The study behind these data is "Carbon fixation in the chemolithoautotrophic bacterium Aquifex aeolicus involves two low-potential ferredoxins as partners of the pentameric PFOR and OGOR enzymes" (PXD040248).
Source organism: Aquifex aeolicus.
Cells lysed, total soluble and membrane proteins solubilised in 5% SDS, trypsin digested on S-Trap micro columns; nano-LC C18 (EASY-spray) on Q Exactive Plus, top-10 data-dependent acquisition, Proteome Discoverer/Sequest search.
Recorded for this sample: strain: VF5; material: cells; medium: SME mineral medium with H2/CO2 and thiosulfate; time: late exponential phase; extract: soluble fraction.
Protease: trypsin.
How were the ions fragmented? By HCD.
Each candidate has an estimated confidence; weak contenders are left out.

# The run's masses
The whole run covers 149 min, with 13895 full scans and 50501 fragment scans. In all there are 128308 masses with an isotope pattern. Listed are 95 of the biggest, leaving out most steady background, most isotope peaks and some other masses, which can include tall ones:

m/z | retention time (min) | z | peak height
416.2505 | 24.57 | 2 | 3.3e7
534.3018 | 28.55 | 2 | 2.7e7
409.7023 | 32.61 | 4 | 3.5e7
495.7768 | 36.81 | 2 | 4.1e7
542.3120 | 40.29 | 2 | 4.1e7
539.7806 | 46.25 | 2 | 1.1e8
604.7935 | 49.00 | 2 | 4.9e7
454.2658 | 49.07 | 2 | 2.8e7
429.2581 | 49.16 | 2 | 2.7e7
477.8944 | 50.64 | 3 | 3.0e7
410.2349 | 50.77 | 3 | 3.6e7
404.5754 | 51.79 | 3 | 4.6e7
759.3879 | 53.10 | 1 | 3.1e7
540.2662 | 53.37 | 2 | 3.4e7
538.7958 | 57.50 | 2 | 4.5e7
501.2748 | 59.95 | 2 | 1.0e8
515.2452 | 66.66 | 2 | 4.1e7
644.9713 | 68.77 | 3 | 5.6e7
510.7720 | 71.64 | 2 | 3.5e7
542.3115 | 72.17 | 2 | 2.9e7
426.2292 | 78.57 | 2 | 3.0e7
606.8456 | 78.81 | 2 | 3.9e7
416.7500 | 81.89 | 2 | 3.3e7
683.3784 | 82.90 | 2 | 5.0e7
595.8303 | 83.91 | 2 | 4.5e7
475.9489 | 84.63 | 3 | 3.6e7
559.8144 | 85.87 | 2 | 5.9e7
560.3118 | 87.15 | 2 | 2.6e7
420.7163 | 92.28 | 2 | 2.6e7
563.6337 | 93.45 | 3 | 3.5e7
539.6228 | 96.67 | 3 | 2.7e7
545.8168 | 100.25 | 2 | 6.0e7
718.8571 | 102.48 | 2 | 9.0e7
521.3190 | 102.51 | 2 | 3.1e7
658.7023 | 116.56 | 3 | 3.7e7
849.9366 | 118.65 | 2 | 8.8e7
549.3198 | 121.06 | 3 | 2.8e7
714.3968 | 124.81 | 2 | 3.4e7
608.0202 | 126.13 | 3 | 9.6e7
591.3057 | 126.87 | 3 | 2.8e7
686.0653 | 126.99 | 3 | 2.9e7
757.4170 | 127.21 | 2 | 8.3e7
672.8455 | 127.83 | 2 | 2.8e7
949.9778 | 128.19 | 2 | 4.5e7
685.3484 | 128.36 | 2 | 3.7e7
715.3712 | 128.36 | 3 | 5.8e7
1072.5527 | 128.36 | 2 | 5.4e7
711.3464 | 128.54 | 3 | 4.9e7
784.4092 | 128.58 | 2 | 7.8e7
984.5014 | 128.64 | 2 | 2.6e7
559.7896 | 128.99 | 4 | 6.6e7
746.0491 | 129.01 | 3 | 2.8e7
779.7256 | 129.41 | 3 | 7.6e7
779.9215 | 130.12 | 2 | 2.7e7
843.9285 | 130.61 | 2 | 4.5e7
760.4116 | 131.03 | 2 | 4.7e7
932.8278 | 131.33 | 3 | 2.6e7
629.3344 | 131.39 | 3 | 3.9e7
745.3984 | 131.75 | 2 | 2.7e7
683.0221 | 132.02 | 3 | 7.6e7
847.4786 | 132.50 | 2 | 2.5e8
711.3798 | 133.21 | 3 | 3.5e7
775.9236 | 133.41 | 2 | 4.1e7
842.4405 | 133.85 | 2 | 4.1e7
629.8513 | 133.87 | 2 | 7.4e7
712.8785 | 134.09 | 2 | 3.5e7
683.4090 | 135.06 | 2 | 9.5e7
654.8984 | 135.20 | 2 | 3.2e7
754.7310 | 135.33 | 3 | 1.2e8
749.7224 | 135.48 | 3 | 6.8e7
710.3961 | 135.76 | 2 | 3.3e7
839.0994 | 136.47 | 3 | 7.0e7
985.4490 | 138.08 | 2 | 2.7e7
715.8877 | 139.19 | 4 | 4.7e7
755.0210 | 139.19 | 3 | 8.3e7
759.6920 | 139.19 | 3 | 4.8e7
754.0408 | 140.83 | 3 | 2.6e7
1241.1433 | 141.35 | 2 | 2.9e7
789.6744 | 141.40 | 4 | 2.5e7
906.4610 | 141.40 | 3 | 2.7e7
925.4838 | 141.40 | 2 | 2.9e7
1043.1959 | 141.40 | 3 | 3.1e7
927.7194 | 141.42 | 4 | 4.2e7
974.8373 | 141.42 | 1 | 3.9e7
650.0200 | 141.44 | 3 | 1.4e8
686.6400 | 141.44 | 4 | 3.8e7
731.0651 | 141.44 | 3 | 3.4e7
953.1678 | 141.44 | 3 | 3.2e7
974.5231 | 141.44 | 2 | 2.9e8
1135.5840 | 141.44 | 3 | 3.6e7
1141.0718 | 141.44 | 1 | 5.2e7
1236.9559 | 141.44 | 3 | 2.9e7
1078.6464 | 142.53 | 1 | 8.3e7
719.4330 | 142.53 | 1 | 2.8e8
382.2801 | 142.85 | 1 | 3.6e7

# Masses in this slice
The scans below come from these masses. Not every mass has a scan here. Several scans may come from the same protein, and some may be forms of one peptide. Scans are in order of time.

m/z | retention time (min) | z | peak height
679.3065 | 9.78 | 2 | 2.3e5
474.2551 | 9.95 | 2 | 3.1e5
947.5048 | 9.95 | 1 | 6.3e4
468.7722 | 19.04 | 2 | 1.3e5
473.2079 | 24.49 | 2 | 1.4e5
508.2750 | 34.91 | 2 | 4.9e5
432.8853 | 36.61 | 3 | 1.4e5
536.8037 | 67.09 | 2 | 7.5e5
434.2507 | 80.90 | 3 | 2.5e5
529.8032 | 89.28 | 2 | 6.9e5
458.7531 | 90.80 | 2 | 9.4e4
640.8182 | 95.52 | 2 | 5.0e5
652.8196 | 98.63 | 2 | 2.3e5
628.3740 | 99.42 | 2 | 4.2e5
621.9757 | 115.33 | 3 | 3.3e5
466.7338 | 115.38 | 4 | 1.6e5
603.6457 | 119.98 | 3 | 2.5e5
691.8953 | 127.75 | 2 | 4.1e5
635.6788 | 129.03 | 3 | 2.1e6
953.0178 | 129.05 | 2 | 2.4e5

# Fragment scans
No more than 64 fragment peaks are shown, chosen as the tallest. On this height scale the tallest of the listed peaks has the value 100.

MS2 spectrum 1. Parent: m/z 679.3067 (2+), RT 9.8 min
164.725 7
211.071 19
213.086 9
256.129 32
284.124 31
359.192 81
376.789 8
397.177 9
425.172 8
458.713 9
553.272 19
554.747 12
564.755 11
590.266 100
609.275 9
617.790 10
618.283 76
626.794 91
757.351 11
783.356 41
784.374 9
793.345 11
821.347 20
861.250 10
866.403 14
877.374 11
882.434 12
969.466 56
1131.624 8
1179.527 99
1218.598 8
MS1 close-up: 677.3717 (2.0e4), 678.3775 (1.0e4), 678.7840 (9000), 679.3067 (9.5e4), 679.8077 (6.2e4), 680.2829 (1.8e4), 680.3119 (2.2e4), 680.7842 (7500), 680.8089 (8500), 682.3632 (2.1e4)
Labelled peaks: no assignments
Interpretation: no peptide assigned

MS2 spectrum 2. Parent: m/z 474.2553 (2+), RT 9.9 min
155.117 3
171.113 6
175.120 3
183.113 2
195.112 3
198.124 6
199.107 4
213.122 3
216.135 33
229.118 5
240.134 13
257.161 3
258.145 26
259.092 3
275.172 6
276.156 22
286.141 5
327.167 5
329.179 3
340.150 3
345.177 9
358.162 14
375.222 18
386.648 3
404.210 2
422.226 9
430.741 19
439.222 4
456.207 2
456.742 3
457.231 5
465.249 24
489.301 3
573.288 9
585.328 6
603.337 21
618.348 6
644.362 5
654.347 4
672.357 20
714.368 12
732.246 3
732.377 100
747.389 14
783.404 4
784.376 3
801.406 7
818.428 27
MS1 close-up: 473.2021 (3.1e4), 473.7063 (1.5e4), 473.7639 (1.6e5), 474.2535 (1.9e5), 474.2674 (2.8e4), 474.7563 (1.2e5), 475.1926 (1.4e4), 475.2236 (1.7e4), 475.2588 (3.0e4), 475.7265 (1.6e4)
Labelled peaks: y2 +EK 276.16; y3 +V 375.22; y5 +EV 603.34; y6 +E 732.38; y7^2+ +K 430.74; b2 +SK 216.14; b3 +E 345.18; b5 +EV 573.29; b6 +V 672.36; b7 +E 801.41; y2-H2O 258.15; y5-H2O 585.33; y6-H2O 714.37; y7-NH3^2+ 422.23; b2-H2O 198.12; b2-NH3 199.11; b3-H2O 327.17; b4-H2O 456.21; b6-H2O 654.35; b7-NH3 784.38; a6 644.36; parent-H2O^2+ 465.25; int. EV 229.12; int. EE 259.09; int. EEV-H2O 340.15; int. EEV 358.16; int. EEVV 457.23
Interpretation: SKEEVVEK
Assignment confidence: 0.99
Source protein: N5-carboxyaminoimidazole ribonucleotide synthase (purK, O66608)

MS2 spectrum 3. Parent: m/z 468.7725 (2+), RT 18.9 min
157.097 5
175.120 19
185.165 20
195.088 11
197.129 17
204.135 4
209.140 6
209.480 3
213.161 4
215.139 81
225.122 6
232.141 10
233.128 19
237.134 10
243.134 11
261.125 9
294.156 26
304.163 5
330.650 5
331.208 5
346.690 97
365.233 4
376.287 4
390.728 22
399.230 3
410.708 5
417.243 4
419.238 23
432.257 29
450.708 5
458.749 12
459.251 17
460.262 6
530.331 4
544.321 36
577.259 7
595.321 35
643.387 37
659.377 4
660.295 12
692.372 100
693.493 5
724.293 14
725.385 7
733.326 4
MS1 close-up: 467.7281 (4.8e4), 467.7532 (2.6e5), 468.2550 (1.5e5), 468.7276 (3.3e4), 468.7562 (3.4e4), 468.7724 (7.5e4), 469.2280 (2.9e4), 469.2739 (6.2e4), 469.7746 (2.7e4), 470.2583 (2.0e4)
Labelled peaks: y1 +R 175.12; y2 +G 232.14; y3 +V 331.21; y5 +NV 544.32; y6 +V 643.39; y7^2+ +H 390.73; y8^2+ +G 419.24; b2 +VG 157.10; b3 +H 294.16; parent-NH3^2+ 460.26
Interpretation: VGHVNVVGR
Assignment confidence: 0.99
Source protein: N5-carboxyaminoimidazole ribonucleotide synthase (purK, O66608)

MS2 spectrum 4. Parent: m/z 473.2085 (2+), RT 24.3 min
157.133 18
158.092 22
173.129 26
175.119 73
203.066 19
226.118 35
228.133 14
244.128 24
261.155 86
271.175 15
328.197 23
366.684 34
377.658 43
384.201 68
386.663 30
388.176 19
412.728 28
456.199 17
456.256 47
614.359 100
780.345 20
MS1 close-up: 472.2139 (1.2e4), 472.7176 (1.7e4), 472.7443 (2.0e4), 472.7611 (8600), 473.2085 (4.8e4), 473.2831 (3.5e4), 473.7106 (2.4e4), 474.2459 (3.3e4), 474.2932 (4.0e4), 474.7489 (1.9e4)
Labelled peaks: no assignments
Interpretation: unidentified

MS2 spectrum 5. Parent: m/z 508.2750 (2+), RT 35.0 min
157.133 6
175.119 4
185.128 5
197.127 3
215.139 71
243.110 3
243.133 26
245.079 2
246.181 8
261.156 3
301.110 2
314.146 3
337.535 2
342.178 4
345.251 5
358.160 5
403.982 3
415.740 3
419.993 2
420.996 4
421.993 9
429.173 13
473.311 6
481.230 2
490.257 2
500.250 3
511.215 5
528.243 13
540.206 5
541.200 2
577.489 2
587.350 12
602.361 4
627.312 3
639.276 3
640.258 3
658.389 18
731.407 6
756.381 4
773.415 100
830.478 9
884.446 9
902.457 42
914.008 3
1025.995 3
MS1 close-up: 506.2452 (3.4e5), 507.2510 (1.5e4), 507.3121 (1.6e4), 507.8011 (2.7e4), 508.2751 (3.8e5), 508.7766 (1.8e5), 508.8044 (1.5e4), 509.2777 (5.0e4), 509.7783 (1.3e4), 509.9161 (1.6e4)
Labelled peaks: y2 +VK 246.18; y3 +V 345.25; y4 +Q 473.31; y5 +N 587.35; y6 +A 658.39; y7 +D 773.42; y8 +E 902.46; b2 +LE 243.13; b3 +D 358.16; y7-NH3 756.38; y8-H2O 884.45; a2 215.14; int. NQ 243.11; int. ED 245.08; int. ANQ 314.15; int. NQV 342.18; int. DANQ 429.17
Interpretation: LEDANQVVK
Assignment confidence: 0.99
Source protein: N5-carboxyaminoimidazole ribonucleotide synthase (purK, O66608)

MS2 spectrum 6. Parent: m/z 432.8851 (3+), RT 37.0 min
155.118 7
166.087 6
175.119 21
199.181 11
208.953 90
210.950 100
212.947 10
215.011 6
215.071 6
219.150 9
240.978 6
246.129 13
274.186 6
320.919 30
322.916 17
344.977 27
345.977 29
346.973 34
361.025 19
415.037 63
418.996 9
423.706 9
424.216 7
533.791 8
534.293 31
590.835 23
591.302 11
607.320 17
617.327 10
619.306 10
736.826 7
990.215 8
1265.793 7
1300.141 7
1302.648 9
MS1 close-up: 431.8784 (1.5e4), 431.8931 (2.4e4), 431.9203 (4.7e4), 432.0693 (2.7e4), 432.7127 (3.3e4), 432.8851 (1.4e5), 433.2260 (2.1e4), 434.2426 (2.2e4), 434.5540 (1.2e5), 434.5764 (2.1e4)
Labelled peaks: no assignments
Interpretation: not identified

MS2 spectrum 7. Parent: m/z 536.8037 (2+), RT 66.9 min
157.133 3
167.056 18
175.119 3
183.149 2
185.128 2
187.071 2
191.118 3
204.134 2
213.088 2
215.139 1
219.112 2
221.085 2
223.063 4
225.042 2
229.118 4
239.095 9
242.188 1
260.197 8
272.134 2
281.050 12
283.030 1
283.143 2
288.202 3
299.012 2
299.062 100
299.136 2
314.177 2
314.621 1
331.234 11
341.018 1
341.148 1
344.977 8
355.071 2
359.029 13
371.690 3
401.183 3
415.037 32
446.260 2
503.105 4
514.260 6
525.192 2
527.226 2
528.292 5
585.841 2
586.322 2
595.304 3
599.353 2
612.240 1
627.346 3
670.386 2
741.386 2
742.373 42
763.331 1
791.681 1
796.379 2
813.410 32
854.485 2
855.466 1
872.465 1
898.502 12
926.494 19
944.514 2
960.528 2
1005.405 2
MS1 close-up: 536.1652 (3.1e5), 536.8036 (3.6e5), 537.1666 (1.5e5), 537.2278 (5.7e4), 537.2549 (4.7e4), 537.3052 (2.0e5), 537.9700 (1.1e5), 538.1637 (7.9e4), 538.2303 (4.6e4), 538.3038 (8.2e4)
Labelled peaks: y2 +LK 260.20; y3 +A 331.23; y4 +D 446.26; b2 +RD 272.13; b4 +EI 514.26; b5 +I 627.35; b5^2+ 314.18; b6 +D 742.37; b6^2+ 371.69; b7 +A 813.41; b8 +L 926.49; y2-H2O 242.19; b7-NH3 796.38; a5 599.35; a8 898.50; parent-NH3^2+ 528.29
Interpretation: RDEIIDALK
Assignment confidence: 0.99
Source protein: N5-carboxyaminoimidazole ribonucleotide synthase (purK, O66608)

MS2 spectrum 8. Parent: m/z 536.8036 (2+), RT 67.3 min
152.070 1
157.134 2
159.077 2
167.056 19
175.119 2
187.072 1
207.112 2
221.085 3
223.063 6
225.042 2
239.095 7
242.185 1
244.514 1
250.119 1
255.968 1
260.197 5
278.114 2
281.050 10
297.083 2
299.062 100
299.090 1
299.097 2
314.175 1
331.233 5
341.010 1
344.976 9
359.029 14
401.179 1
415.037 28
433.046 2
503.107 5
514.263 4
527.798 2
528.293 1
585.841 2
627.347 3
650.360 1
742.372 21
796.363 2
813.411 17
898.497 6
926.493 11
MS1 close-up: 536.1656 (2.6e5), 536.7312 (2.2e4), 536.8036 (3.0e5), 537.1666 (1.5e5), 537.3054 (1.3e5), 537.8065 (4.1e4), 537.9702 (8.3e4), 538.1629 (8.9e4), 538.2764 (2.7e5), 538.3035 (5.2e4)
Same precursor as scan 7 and at about the same time. Shared peaks include scan 7's b4, b5, b5^2+, b6, b7, b8, y2 and y3.
Labelled peaks: y2 +LK 260.20; y3 +A 331.23; b3 +RDE 401.18; b4 +I 514.26; b5 +I 627.35; b5^2+ 314.18; b6 +D 742.37; b7 +A 813.41; b8 +L 926.49; y2-H2O 242.19; y8-H2O 898.50; parent-H2O^2+ 527.80; parent-NH3^2+ 528.29
Interpretation: RDEIIDALK
Assignment confidence: 0.99
Source protein: N5-carboxyaminoimidazole ribonucleotide synthase (purK, O66608)

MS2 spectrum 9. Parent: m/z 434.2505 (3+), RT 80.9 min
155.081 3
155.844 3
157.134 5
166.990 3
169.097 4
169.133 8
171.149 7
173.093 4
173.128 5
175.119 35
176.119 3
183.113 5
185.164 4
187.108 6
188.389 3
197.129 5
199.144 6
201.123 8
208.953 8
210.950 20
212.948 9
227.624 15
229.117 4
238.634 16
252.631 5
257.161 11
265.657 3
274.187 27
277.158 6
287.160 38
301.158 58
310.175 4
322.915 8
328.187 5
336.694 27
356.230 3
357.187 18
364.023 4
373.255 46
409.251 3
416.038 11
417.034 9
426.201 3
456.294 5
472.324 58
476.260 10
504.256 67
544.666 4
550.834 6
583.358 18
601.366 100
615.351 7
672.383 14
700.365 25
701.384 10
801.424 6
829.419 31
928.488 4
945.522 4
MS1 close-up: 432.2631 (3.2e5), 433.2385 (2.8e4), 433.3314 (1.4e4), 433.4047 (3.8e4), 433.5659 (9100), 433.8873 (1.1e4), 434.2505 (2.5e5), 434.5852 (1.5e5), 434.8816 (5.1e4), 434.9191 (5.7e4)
Labelled peaks: y1 +R 175.12; y2 +V 274.19; y3 +V 373.26; y4 +V 472.32; y5 +E 601.37; y9^2+ 550.83; y10^2+ +E 615.35; b3 +AER 357.19; b4 +F 504.26; b4^2+ 252.63; b5^2+ +P 301.16; b7 +VE 829.42; b8 +V 928.49; y2-NH3 257.16; y3-NH3 356.23; y5-H2O 583.36; a2 173.09; a4 476.26; a7 801.42; int. PV-CO 169.13; int. VV-CO 171.15; int. PV 197.13; int. VV 199.14; int. VE-CO 201.12; int. VE 229.12; int. VEV-H2O 310.18; int. VEV 328.19
Interpretation: AERFPVEVVVR
Assignment confidence: 0.99
Source protein: Phosphoribosylaminoimidazole-succinocarboxamide synthase (purC, O67881)

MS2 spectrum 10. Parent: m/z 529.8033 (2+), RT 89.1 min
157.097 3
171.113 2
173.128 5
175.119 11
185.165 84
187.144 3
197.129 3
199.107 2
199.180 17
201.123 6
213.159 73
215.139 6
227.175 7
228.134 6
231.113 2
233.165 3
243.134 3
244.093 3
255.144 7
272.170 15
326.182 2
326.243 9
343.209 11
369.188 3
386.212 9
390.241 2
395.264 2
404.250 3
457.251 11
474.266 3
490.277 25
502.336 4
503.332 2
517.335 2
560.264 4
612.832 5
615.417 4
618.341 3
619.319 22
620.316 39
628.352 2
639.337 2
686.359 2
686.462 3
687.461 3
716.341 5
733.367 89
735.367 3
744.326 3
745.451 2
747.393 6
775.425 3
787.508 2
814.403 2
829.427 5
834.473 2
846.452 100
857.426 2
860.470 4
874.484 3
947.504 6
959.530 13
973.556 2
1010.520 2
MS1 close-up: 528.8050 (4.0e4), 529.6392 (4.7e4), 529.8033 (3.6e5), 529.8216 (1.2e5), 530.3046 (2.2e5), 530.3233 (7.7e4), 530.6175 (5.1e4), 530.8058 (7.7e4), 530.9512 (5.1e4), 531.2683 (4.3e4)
Labelled peaks: y1 +R 175.12; y2 +P 272.17; y3 +A 343.21; y4 +F 490.28; y5 +E 619.32; y6 +N 733.37; y7 +I 846.45; y8 +L 959.53; b2 +VL 213.16; b3 +I 326.24; y2-NH3 255.14; y3-NH3 326.18; y6-NH3 716.34; y7-NH3 829.43; a2 185.17; int. LI-CO 199.18; int. LI 227.18; int. NE 244.09
Interpretation: VLINEFAPR
Assignment confidence: 0.99
Source protein: N5-carboxyaminoimidazole ribonucleotide synthase (purK, O66608)
Probable co-eluting peptide: VGAATTLVVEEIKEK, 3+, precursor 529.64. Ions: b2 157.10; b3 228.13; y3 404.25; y4 517.34; y7 874.48; y8 973.56

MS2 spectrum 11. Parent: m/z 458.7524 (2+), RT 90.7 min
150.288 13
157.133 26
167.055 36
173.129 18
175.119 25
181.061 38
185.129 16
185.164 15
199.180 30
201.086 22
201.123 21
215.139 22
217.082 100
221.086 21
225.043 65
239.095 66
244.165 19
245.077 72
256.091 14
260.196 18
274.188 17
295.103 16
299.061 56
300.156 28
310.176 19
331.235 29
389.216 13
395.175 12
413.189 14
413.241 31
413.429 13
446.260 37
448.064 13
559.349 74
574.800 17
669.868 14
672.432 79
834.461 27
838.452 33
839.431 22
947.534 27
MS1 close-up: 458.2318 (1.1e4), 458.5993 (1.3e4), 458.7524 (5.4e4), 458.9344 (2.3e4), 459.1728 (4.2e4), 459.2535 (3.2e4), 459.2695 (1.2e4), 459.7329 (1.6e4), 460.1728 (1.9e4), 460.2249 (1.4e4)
Relative to scan 8, the neutral mass is about 156.10 Da lighter. The peaks in common include scan 8's y2 and y3. Shifted by that mass: that scan's b3 to 245.08 (b2 here).
Labelled peaks: y2 +LK 260.20; y3 +A 331.24; y4 +D 446.26; y5 +I 559.35; y6 +I 672.43; b2 +DE 245.08; a2 217.08; int. IDA 300.16; int. IIDA 413.24
Interpretation: DEIIDALK
Assignment confidence: 0.99
Source protein: N5-carboxyaminoimidazole ribonucleotide synthase (purK, O66608)

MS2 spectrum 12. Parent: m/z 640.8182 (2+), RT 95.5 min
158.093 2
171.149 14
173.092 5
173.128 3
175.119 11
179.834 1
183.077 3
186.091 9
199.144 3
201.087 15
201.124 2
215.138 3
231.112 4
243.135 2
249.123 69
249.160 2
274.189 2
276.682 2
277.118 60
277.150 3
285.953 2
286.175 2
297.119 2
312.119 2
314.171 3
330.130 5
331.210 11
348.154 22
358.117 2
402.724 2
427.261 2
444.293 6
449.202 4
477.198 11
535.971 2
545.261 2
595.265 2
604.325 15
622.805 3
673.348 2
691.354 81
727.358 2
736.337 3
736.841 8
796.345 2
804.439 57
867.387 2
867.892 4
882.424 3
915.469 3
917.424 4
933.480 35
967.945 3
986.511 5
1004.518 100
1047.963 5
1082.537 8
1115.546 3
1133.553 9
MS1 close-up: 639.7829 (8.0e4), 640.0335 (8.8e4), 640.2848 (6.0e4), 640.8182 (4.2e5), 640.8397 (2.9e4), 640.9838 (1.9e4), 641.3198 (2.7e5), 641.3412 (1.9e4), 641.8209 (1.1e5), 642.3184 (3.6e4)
Labelled peaks: y1 +R 175.12; y2 +V 274.19; y3 +G 331.21; y4 +I 444.29; y5 +C(+57.02) 604.33; y6 +S 691.35; y7 +I 804.44; y7^2+ 402.72; y8 +E 933.48; y9 +A 1004.52; y10 +E 1133.55; b2 +FE 277.12; b3 +A 348.15; b4 +E 477.20; y1-NH3 158.09; y4-NH3 427.26; y6-H2O 673.35; y8-H2O 915.47; y9-H2O 986.51; y10-H2O 1115.55; a2 249.12; a4 449.20; int. EA-CO 173.09; int. IS-CO 173.13; int. EA-H2O 183.08; int. EA 201.09; int. IS 201.12; int. EI-CO 215.14; int. EI 243.14; int. EAE-H2O 312.12; int. AEI 314.17; int. EAE 330.13
Interpretation: FEAEISC(+57.02)IGVR
Assignment confidence: 0.99
Source protein: N5-carboxyaminoimidazole ribonucleotide synthase (purK, O66608)

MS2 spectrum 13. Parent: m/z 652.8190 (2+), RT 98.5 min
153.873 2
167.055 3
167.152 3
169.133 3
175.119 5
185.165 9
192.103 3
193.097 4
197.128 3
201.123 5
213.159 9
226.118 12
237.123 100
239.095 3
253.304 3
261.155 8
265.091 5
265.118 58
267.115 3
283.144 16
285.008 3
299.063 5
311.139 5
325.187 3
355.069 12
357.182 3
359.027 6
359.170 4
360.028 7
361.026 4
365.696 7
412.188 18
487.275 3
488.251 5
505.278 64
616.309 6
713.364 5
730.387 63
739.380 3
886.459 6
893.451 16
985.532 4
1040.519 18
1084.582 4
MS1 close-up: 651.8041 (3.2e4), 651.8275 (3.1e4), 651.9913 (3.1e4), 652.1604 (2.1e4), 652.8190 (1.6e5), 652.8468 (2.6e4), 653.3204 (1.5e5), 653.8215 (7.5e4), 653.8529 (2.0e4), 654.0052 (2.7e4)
Labelled peaks: y2 +NK 261.16; y4 +PF 505.28; y6 +PQ 730.39; y6^2+ 365.70; y7 +Y 893.45; y8 +F 1040.52; b2 +TY 265.12; b3 +F 412.19; y4-NH3 488.25; y5-NH3 616.31; y6-NH3 713.36; y6-NH3^2+ 357.18; a2 237.12; int. PQ 226.12; int. YF-CO 283.14; int. YF 311.14; int. PFN 359.17
Interpretation: TYFYPQPFNK
Assignment confidence: 0.99
Source protein: N5-carboxyaminoimidazole ribonucleotide synthase (purK, O66608)

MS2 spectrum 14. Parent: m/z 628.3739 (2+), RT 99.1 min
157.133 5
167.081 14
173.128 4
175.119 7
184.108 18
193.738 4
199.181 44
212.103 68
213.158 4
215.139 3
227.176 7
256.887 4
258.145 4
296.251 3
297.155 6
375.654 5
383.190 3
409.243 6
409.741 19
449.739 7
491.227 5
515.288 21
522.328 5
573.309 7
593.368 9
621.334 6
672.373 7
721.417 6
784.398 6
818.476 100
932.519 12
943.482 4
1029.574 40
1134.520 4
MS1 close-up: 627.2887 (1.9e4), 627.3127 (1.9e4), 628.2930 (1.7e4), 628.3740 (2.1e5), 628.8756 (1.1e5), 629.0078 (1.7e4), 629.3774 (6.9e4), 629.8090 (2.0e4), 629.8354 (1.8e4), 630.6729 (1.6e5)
Labelled peaks: y3 +YVK 409.24; y4 +L 522.33; y5 +A 593.37; y6 +Q 721.42; y7 +P 818.48; y7^2+ 409.74; y8 +N 932.52; y9 +P 1029.57; y9^2+ 515.29; b2 +LI 227.18; a2 199.18; int. PN-CO 184.11; int. PN 212.10; int. PQA 297.16; int. PNPQAL 621.33; int. PQALYV 672.37
Interpretation: LIPNPQALYVK
Assignment confidence: 0.99
Source protein: N5-carboxyaminoimidazole ribonucleotide synthase (purK, O66608)

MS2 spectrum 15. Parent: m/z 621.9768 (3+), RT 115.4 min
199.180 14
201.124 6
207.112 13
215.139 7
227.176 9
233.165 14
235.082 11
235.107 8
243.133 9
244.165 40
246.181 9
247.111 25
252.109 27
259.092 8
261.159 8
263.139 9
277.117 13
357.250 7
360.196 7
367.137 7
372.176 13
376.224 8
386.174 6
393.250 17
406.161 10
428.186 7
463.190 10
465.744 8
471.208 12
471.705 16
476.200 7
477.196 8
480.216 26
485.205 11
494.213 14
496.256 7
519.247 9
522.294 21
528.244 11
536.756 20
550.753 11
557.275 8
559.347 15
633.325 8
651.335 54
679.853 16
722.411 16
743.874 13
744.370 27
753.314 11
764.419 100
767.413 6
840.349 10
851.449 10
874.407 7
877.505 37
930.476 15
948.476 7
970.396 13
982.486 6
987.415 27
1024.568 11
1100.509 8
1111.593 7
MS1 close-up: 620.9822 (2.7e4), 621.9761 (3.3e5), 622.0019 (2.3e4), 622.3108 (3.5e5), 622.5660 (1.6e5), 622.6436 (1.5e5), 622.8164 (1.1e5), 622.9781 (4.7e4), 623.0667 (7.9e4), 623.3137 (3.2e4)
Labelled peaks: y2 +VK 246.18; y3 +F 393.25; y4 +E 522.29; y5 +E 651.34; y6 +I 764.42; y7 +I 877.51; y8 +F 1024.57; y9 +S 1111.59; b2 +NH 252.11; b3 +D 367.14; b6 +KEE 753.31; b7 +S 840.35; b8 +F 987.42; b8^2+ 494.21; b9 +I 1100.51; b9^2+ 550.75; y3-NH3 376.22; y5-H2O 633.33; b2-NH3 235.08; b8-NH3 970.40; b8-H2O^2+ 485.21; int. II-CO 199.18; int. SF-CO 207.11; int. IE-CO 215.14; int. II 227.18; int. FI-CO 233.17; int. SF 235.11; int. IE 243.13; int. EE 259.09; int. FI 261.16; int. EF 277.12; int. IEE 372.18; int. EEF 406.16; int. IEEF 519.25
Interpretation: NHDKEESFIIEEFVK
Assignment confidence: 0.99
Source protein: N5-carboxyaminoimidazole ribonucleotide synthase (purK, O66608)
Probable co-eluting peptide: QGIFEPHRLPAEEMEYTTLPK, 4+, precursor 622.32. Ions: y2 244.17; y3 357.25; y5 559.35; y6 722.41; y7 851.45; y8 982.49

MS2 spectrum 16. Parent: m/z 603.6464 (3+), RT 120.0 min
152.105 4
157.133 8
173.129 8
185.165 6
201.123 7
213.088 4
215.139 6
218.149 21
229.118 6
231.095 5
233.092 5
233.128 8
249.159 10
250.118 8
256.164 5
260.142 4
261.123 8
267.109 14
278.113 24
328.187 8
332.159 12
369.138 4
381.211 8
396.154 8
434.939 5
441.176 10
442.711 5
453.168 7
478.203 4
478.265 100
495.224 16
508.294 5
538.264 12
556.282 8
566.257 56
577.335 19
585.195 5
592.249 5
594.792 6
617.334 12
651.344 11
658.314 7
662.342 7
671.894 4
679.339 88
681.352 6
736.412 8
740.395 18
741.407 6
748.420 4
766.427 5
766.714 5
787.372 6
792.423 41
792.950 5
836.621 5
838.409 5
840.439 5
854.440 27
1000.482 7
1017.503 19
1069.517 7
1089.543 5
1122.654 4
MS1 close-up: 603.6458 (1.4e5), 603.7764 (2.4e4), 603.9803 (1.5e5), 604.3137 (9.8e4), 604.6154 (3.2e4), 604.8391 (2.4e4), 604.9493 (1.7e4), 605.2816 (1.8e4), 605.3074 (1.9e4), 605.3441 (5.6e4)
Labelled peaks: y2 +AK 218.15; y3 +Y 381.21; y4 +P 478.27; y5 +V 577.34; y6 +Y 740.40; y7 +N 854.44; y8 +Y 1017.50; b2 +HE 267.11; b3 +E 396.15; b4 +G 453.17; b5 +I 566.26; b6 +L 679.34; b7 +I 792.42; b9 +YN 1069.52; y2-NH3 201.12; y8-NH3 1000.48; a5 538.26; a6 651.34; int. PY-CO 233.13; int. YN-CO 250.12; int. PY 261.12; int. YN 278.11; int. PYA 332.16; int. YNY 441.18
Interpretation: HEEGILIYNYVPYAK
Assignment confidence: 0.99
Source protein: N5-carboxyaminoimidazole ribonucleotide synthase (purK, O66608)

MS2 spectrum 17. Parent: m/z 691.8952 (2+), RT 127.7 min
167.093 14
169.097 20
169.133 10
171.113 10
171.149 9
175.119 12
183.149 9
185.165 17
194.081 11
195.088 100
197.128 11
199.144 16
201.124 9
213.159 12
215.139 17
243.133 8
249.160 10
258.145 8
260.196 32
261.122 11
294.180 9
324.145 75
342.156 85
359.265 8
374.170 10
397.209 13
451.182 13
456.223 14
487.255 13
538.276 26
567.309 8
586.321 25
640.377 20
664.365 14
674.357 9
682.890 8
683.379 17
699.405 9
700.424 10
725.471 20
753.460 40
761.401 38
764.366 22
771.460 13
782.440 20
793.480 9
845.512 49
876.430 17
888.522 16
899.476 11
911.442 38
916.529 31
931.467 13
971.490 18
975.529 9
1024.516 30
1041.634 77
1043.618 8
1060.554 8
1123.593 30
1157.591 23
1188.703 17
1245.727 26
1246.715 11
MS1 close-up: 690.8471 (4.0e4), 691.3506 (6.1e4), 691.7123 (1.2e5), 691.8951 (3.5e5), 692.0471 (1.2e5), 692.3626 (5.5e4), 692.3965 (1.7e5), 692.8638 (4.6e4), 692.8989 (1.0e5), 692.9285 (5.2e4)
Labelled peaks: y2 +IK 260.20; y3 +V 359.27; y7 845.51; y9 +PV 1041.63; y10 +F 1188.70; y11 +G 1245.73; b2 +HG 195.09; b3 +F 342.16; b5 +PV 538.28; b7 +PE 764.37; b8 +F 911.44; b8^2+ 456.22; b9 +L 1024.52; b10 +V 1123.59; b3-H2O 324.15; a2 167.09; parent-H2O^2+ 682.89; parent-NH3^2+ 683.38; int. PV-CO 169.13; int. LV-CO 185.17; int. PV 197.13; int. LV 213.16; int. PVP 294.18; int. PEF 374.17; int. PEFL 487.26; int. PEFLV 586.32; int. PEFLVI 699.41
Interpretation: HGFPVPEFLVIK
Assignment confidence: 0.99
Source protein: N5-carboxyaminoimidazole ribonucleotide synthase (purK, O66608)
Probable co-eluting peptide: RLAELGIYPAIDPLESTSK, 3+, precursor 691.71. Ions: b6 640.38; b7 753.46; y7 761.40; y8 876.43; b8 916.53; y10 1060.55

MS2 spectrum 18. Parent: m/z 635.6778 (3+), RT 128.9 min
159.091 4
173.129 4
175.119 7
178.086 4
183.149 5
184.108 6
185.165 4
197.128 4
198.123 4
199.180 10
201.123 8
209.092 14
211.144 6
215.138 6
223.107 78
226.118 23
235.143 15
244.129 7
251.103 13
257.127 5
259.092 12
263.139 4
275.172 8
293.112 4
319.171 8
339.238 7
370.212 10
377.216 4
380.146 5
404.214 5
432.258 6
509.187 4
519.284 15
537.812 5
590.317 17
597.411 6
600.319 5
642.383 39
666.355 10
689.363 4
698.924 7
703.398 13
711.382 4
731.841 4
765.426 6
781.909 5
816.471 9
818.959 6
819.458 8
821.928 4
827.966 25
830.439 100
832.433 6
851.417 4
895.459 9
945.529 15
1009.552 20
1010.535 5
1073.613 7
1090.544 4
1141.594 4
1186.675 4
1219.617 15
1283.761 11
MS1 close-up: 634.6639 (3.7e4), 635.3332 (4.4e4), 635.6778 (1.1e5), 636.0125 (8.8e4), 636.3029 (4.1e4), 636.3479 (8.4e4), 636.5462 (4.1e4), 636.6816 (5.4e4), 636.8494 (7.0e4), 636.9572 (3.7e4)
Labelled peaks: y3 +GAK 275.17; y4 +E 404.21; y6 +SV 590.32; y7 +L 703.40; y9 +EI 945.53; y10 +K 1073.61; y12 +PL 1283.76; y12^2+ 642.38; y13^2+ +I 698.92; y15^2+ +EE 827.97; b2 +SY 251.10; b3 +E 380.15; b4 +E 509.19; y2-NH3 201.12; y15-H2O^2+ 818.96; y15-NH3^2+ 819.46; a2 223.11; int. PLK 339.24
Interpretation: SYEEIPLKEILSVEGAK
Assignment confidence: 0.99
Source protein: N5-carboxyaminoimidazole ribonucleotide synthase (purK, O66608)

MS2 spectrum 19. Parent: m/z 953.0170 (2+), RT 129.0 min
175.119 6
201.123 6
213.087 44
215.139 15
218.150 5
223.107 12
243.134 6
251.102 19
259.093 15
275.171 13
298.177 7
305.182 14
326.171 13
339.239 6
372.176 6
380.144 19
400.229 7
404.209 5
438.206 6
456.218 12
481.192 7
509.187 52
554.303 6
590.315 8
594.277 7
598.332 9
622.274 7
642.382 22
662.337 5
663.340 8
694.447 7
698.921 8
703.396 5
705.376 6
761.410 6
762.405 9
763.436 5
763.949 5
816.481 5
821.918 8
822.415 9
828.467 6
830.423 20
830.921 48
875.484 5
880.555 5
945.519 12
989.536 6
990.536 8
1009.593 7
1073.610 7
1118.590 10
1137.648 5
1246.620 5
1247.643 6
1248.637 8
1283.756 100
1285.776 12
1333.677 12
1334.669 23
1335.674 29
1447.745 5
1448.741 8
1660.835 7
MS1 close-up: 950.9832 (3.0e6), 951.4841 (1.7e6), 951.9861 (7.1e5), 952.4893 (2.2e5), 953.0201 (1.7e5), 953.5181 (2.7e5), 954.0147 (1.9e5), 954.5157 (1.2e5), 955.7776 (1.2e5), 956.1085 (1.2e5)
The same neutral mass as scan 18, in a different charge state and at about the same time. The peaks in common include scan 18's y4, y6, y7, y9, y10, y12, y12^2+ and y13^2+.
Labelled peaks: y2 +AK 218.15; y3 +G 275.17; y4 +E 404.21; y6 +SV 590.32; y7 +L 703.40; y8 +I 816.48; y9 +E 945.52; y10 +K 1073.61; y12 +PL 1283.76; y12^2+ 642.38; y13^2+ +I 698.92; y14^2+ +E 763.44; b2 +SY 251.10; b3 +E 380.14; b4 +E 509.19; b5 +I 622.27; y2-NH3 201.12; y8-NH3^2+ 400.23; a2 223.11; a4 481.19; a5 594.28; int. EI-CO 215.14; int. EI 243.13; int. EE 259.09; int. PLK 339.24; int. EEI 372.18; int. PLKEIL 694.45
Interpretation: SYEEIPLKEILSVEGAK
Assignment confidence: 0.99
Source protein: N5-carboxyaminoimidazole ribonucleotide synthase (purK, O66608)

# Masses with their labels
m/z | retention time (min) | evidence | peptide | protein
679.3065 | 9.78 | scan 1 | unlabelled | -
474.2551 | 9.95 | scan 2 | SKEEVVEK | purK
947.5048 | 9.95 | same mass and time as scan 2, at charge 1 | SKEEVVEK | purK
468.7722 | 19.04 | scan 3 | VGHVNVVGR | purK
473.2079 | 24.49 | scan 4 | unlabelled | -
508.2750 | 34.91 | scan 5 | LEDANQVVK | purK
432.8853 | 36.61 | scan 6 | unlabelled | -
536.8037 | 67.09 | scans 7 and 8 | RDEIIDALK | purK
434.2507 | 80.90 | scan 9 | AERFPVEVVVR | purC
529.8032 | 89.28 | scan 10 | VLINEFAPR | purK
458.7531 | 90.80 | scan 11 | DEIIDALK | purK
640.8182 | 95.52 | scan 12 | FEAEISC(+57.02)IGVR | purK
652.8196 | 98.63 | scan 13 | TYFYPQPFNK | purK
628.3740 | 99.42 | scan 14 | LIPNPQALYVK | purK
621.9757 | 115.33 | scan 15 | NHDKEESFIIEEFVK | purK
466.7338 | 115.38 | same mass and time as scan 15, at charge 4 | NHDKEESFIIEEFVK | purK
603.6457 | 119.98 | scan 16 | HEEGILIYNYVPYAK | purK
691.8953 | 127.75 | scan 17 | HGFPVPEFLVIK | purK
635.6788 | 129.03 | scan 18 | SYEEIPLKEILSVEGAK | purK
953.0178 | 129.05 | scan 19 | SYEEIPLKEILSVEGAK | purK

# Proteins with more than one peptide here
- Scans 2, 3, 5, 7, 8, 10, 11, 12, 13, 14, 15, 16, 17, 18 and 19: 13 peptides of N5-carboxyaminoimidazole ribonucleotide synthase (purK, O66608). These scans cover residues 80-90, 103-123, 149-183, 189-213, 246-254, 301-317 and 331-347 of its 365 residues.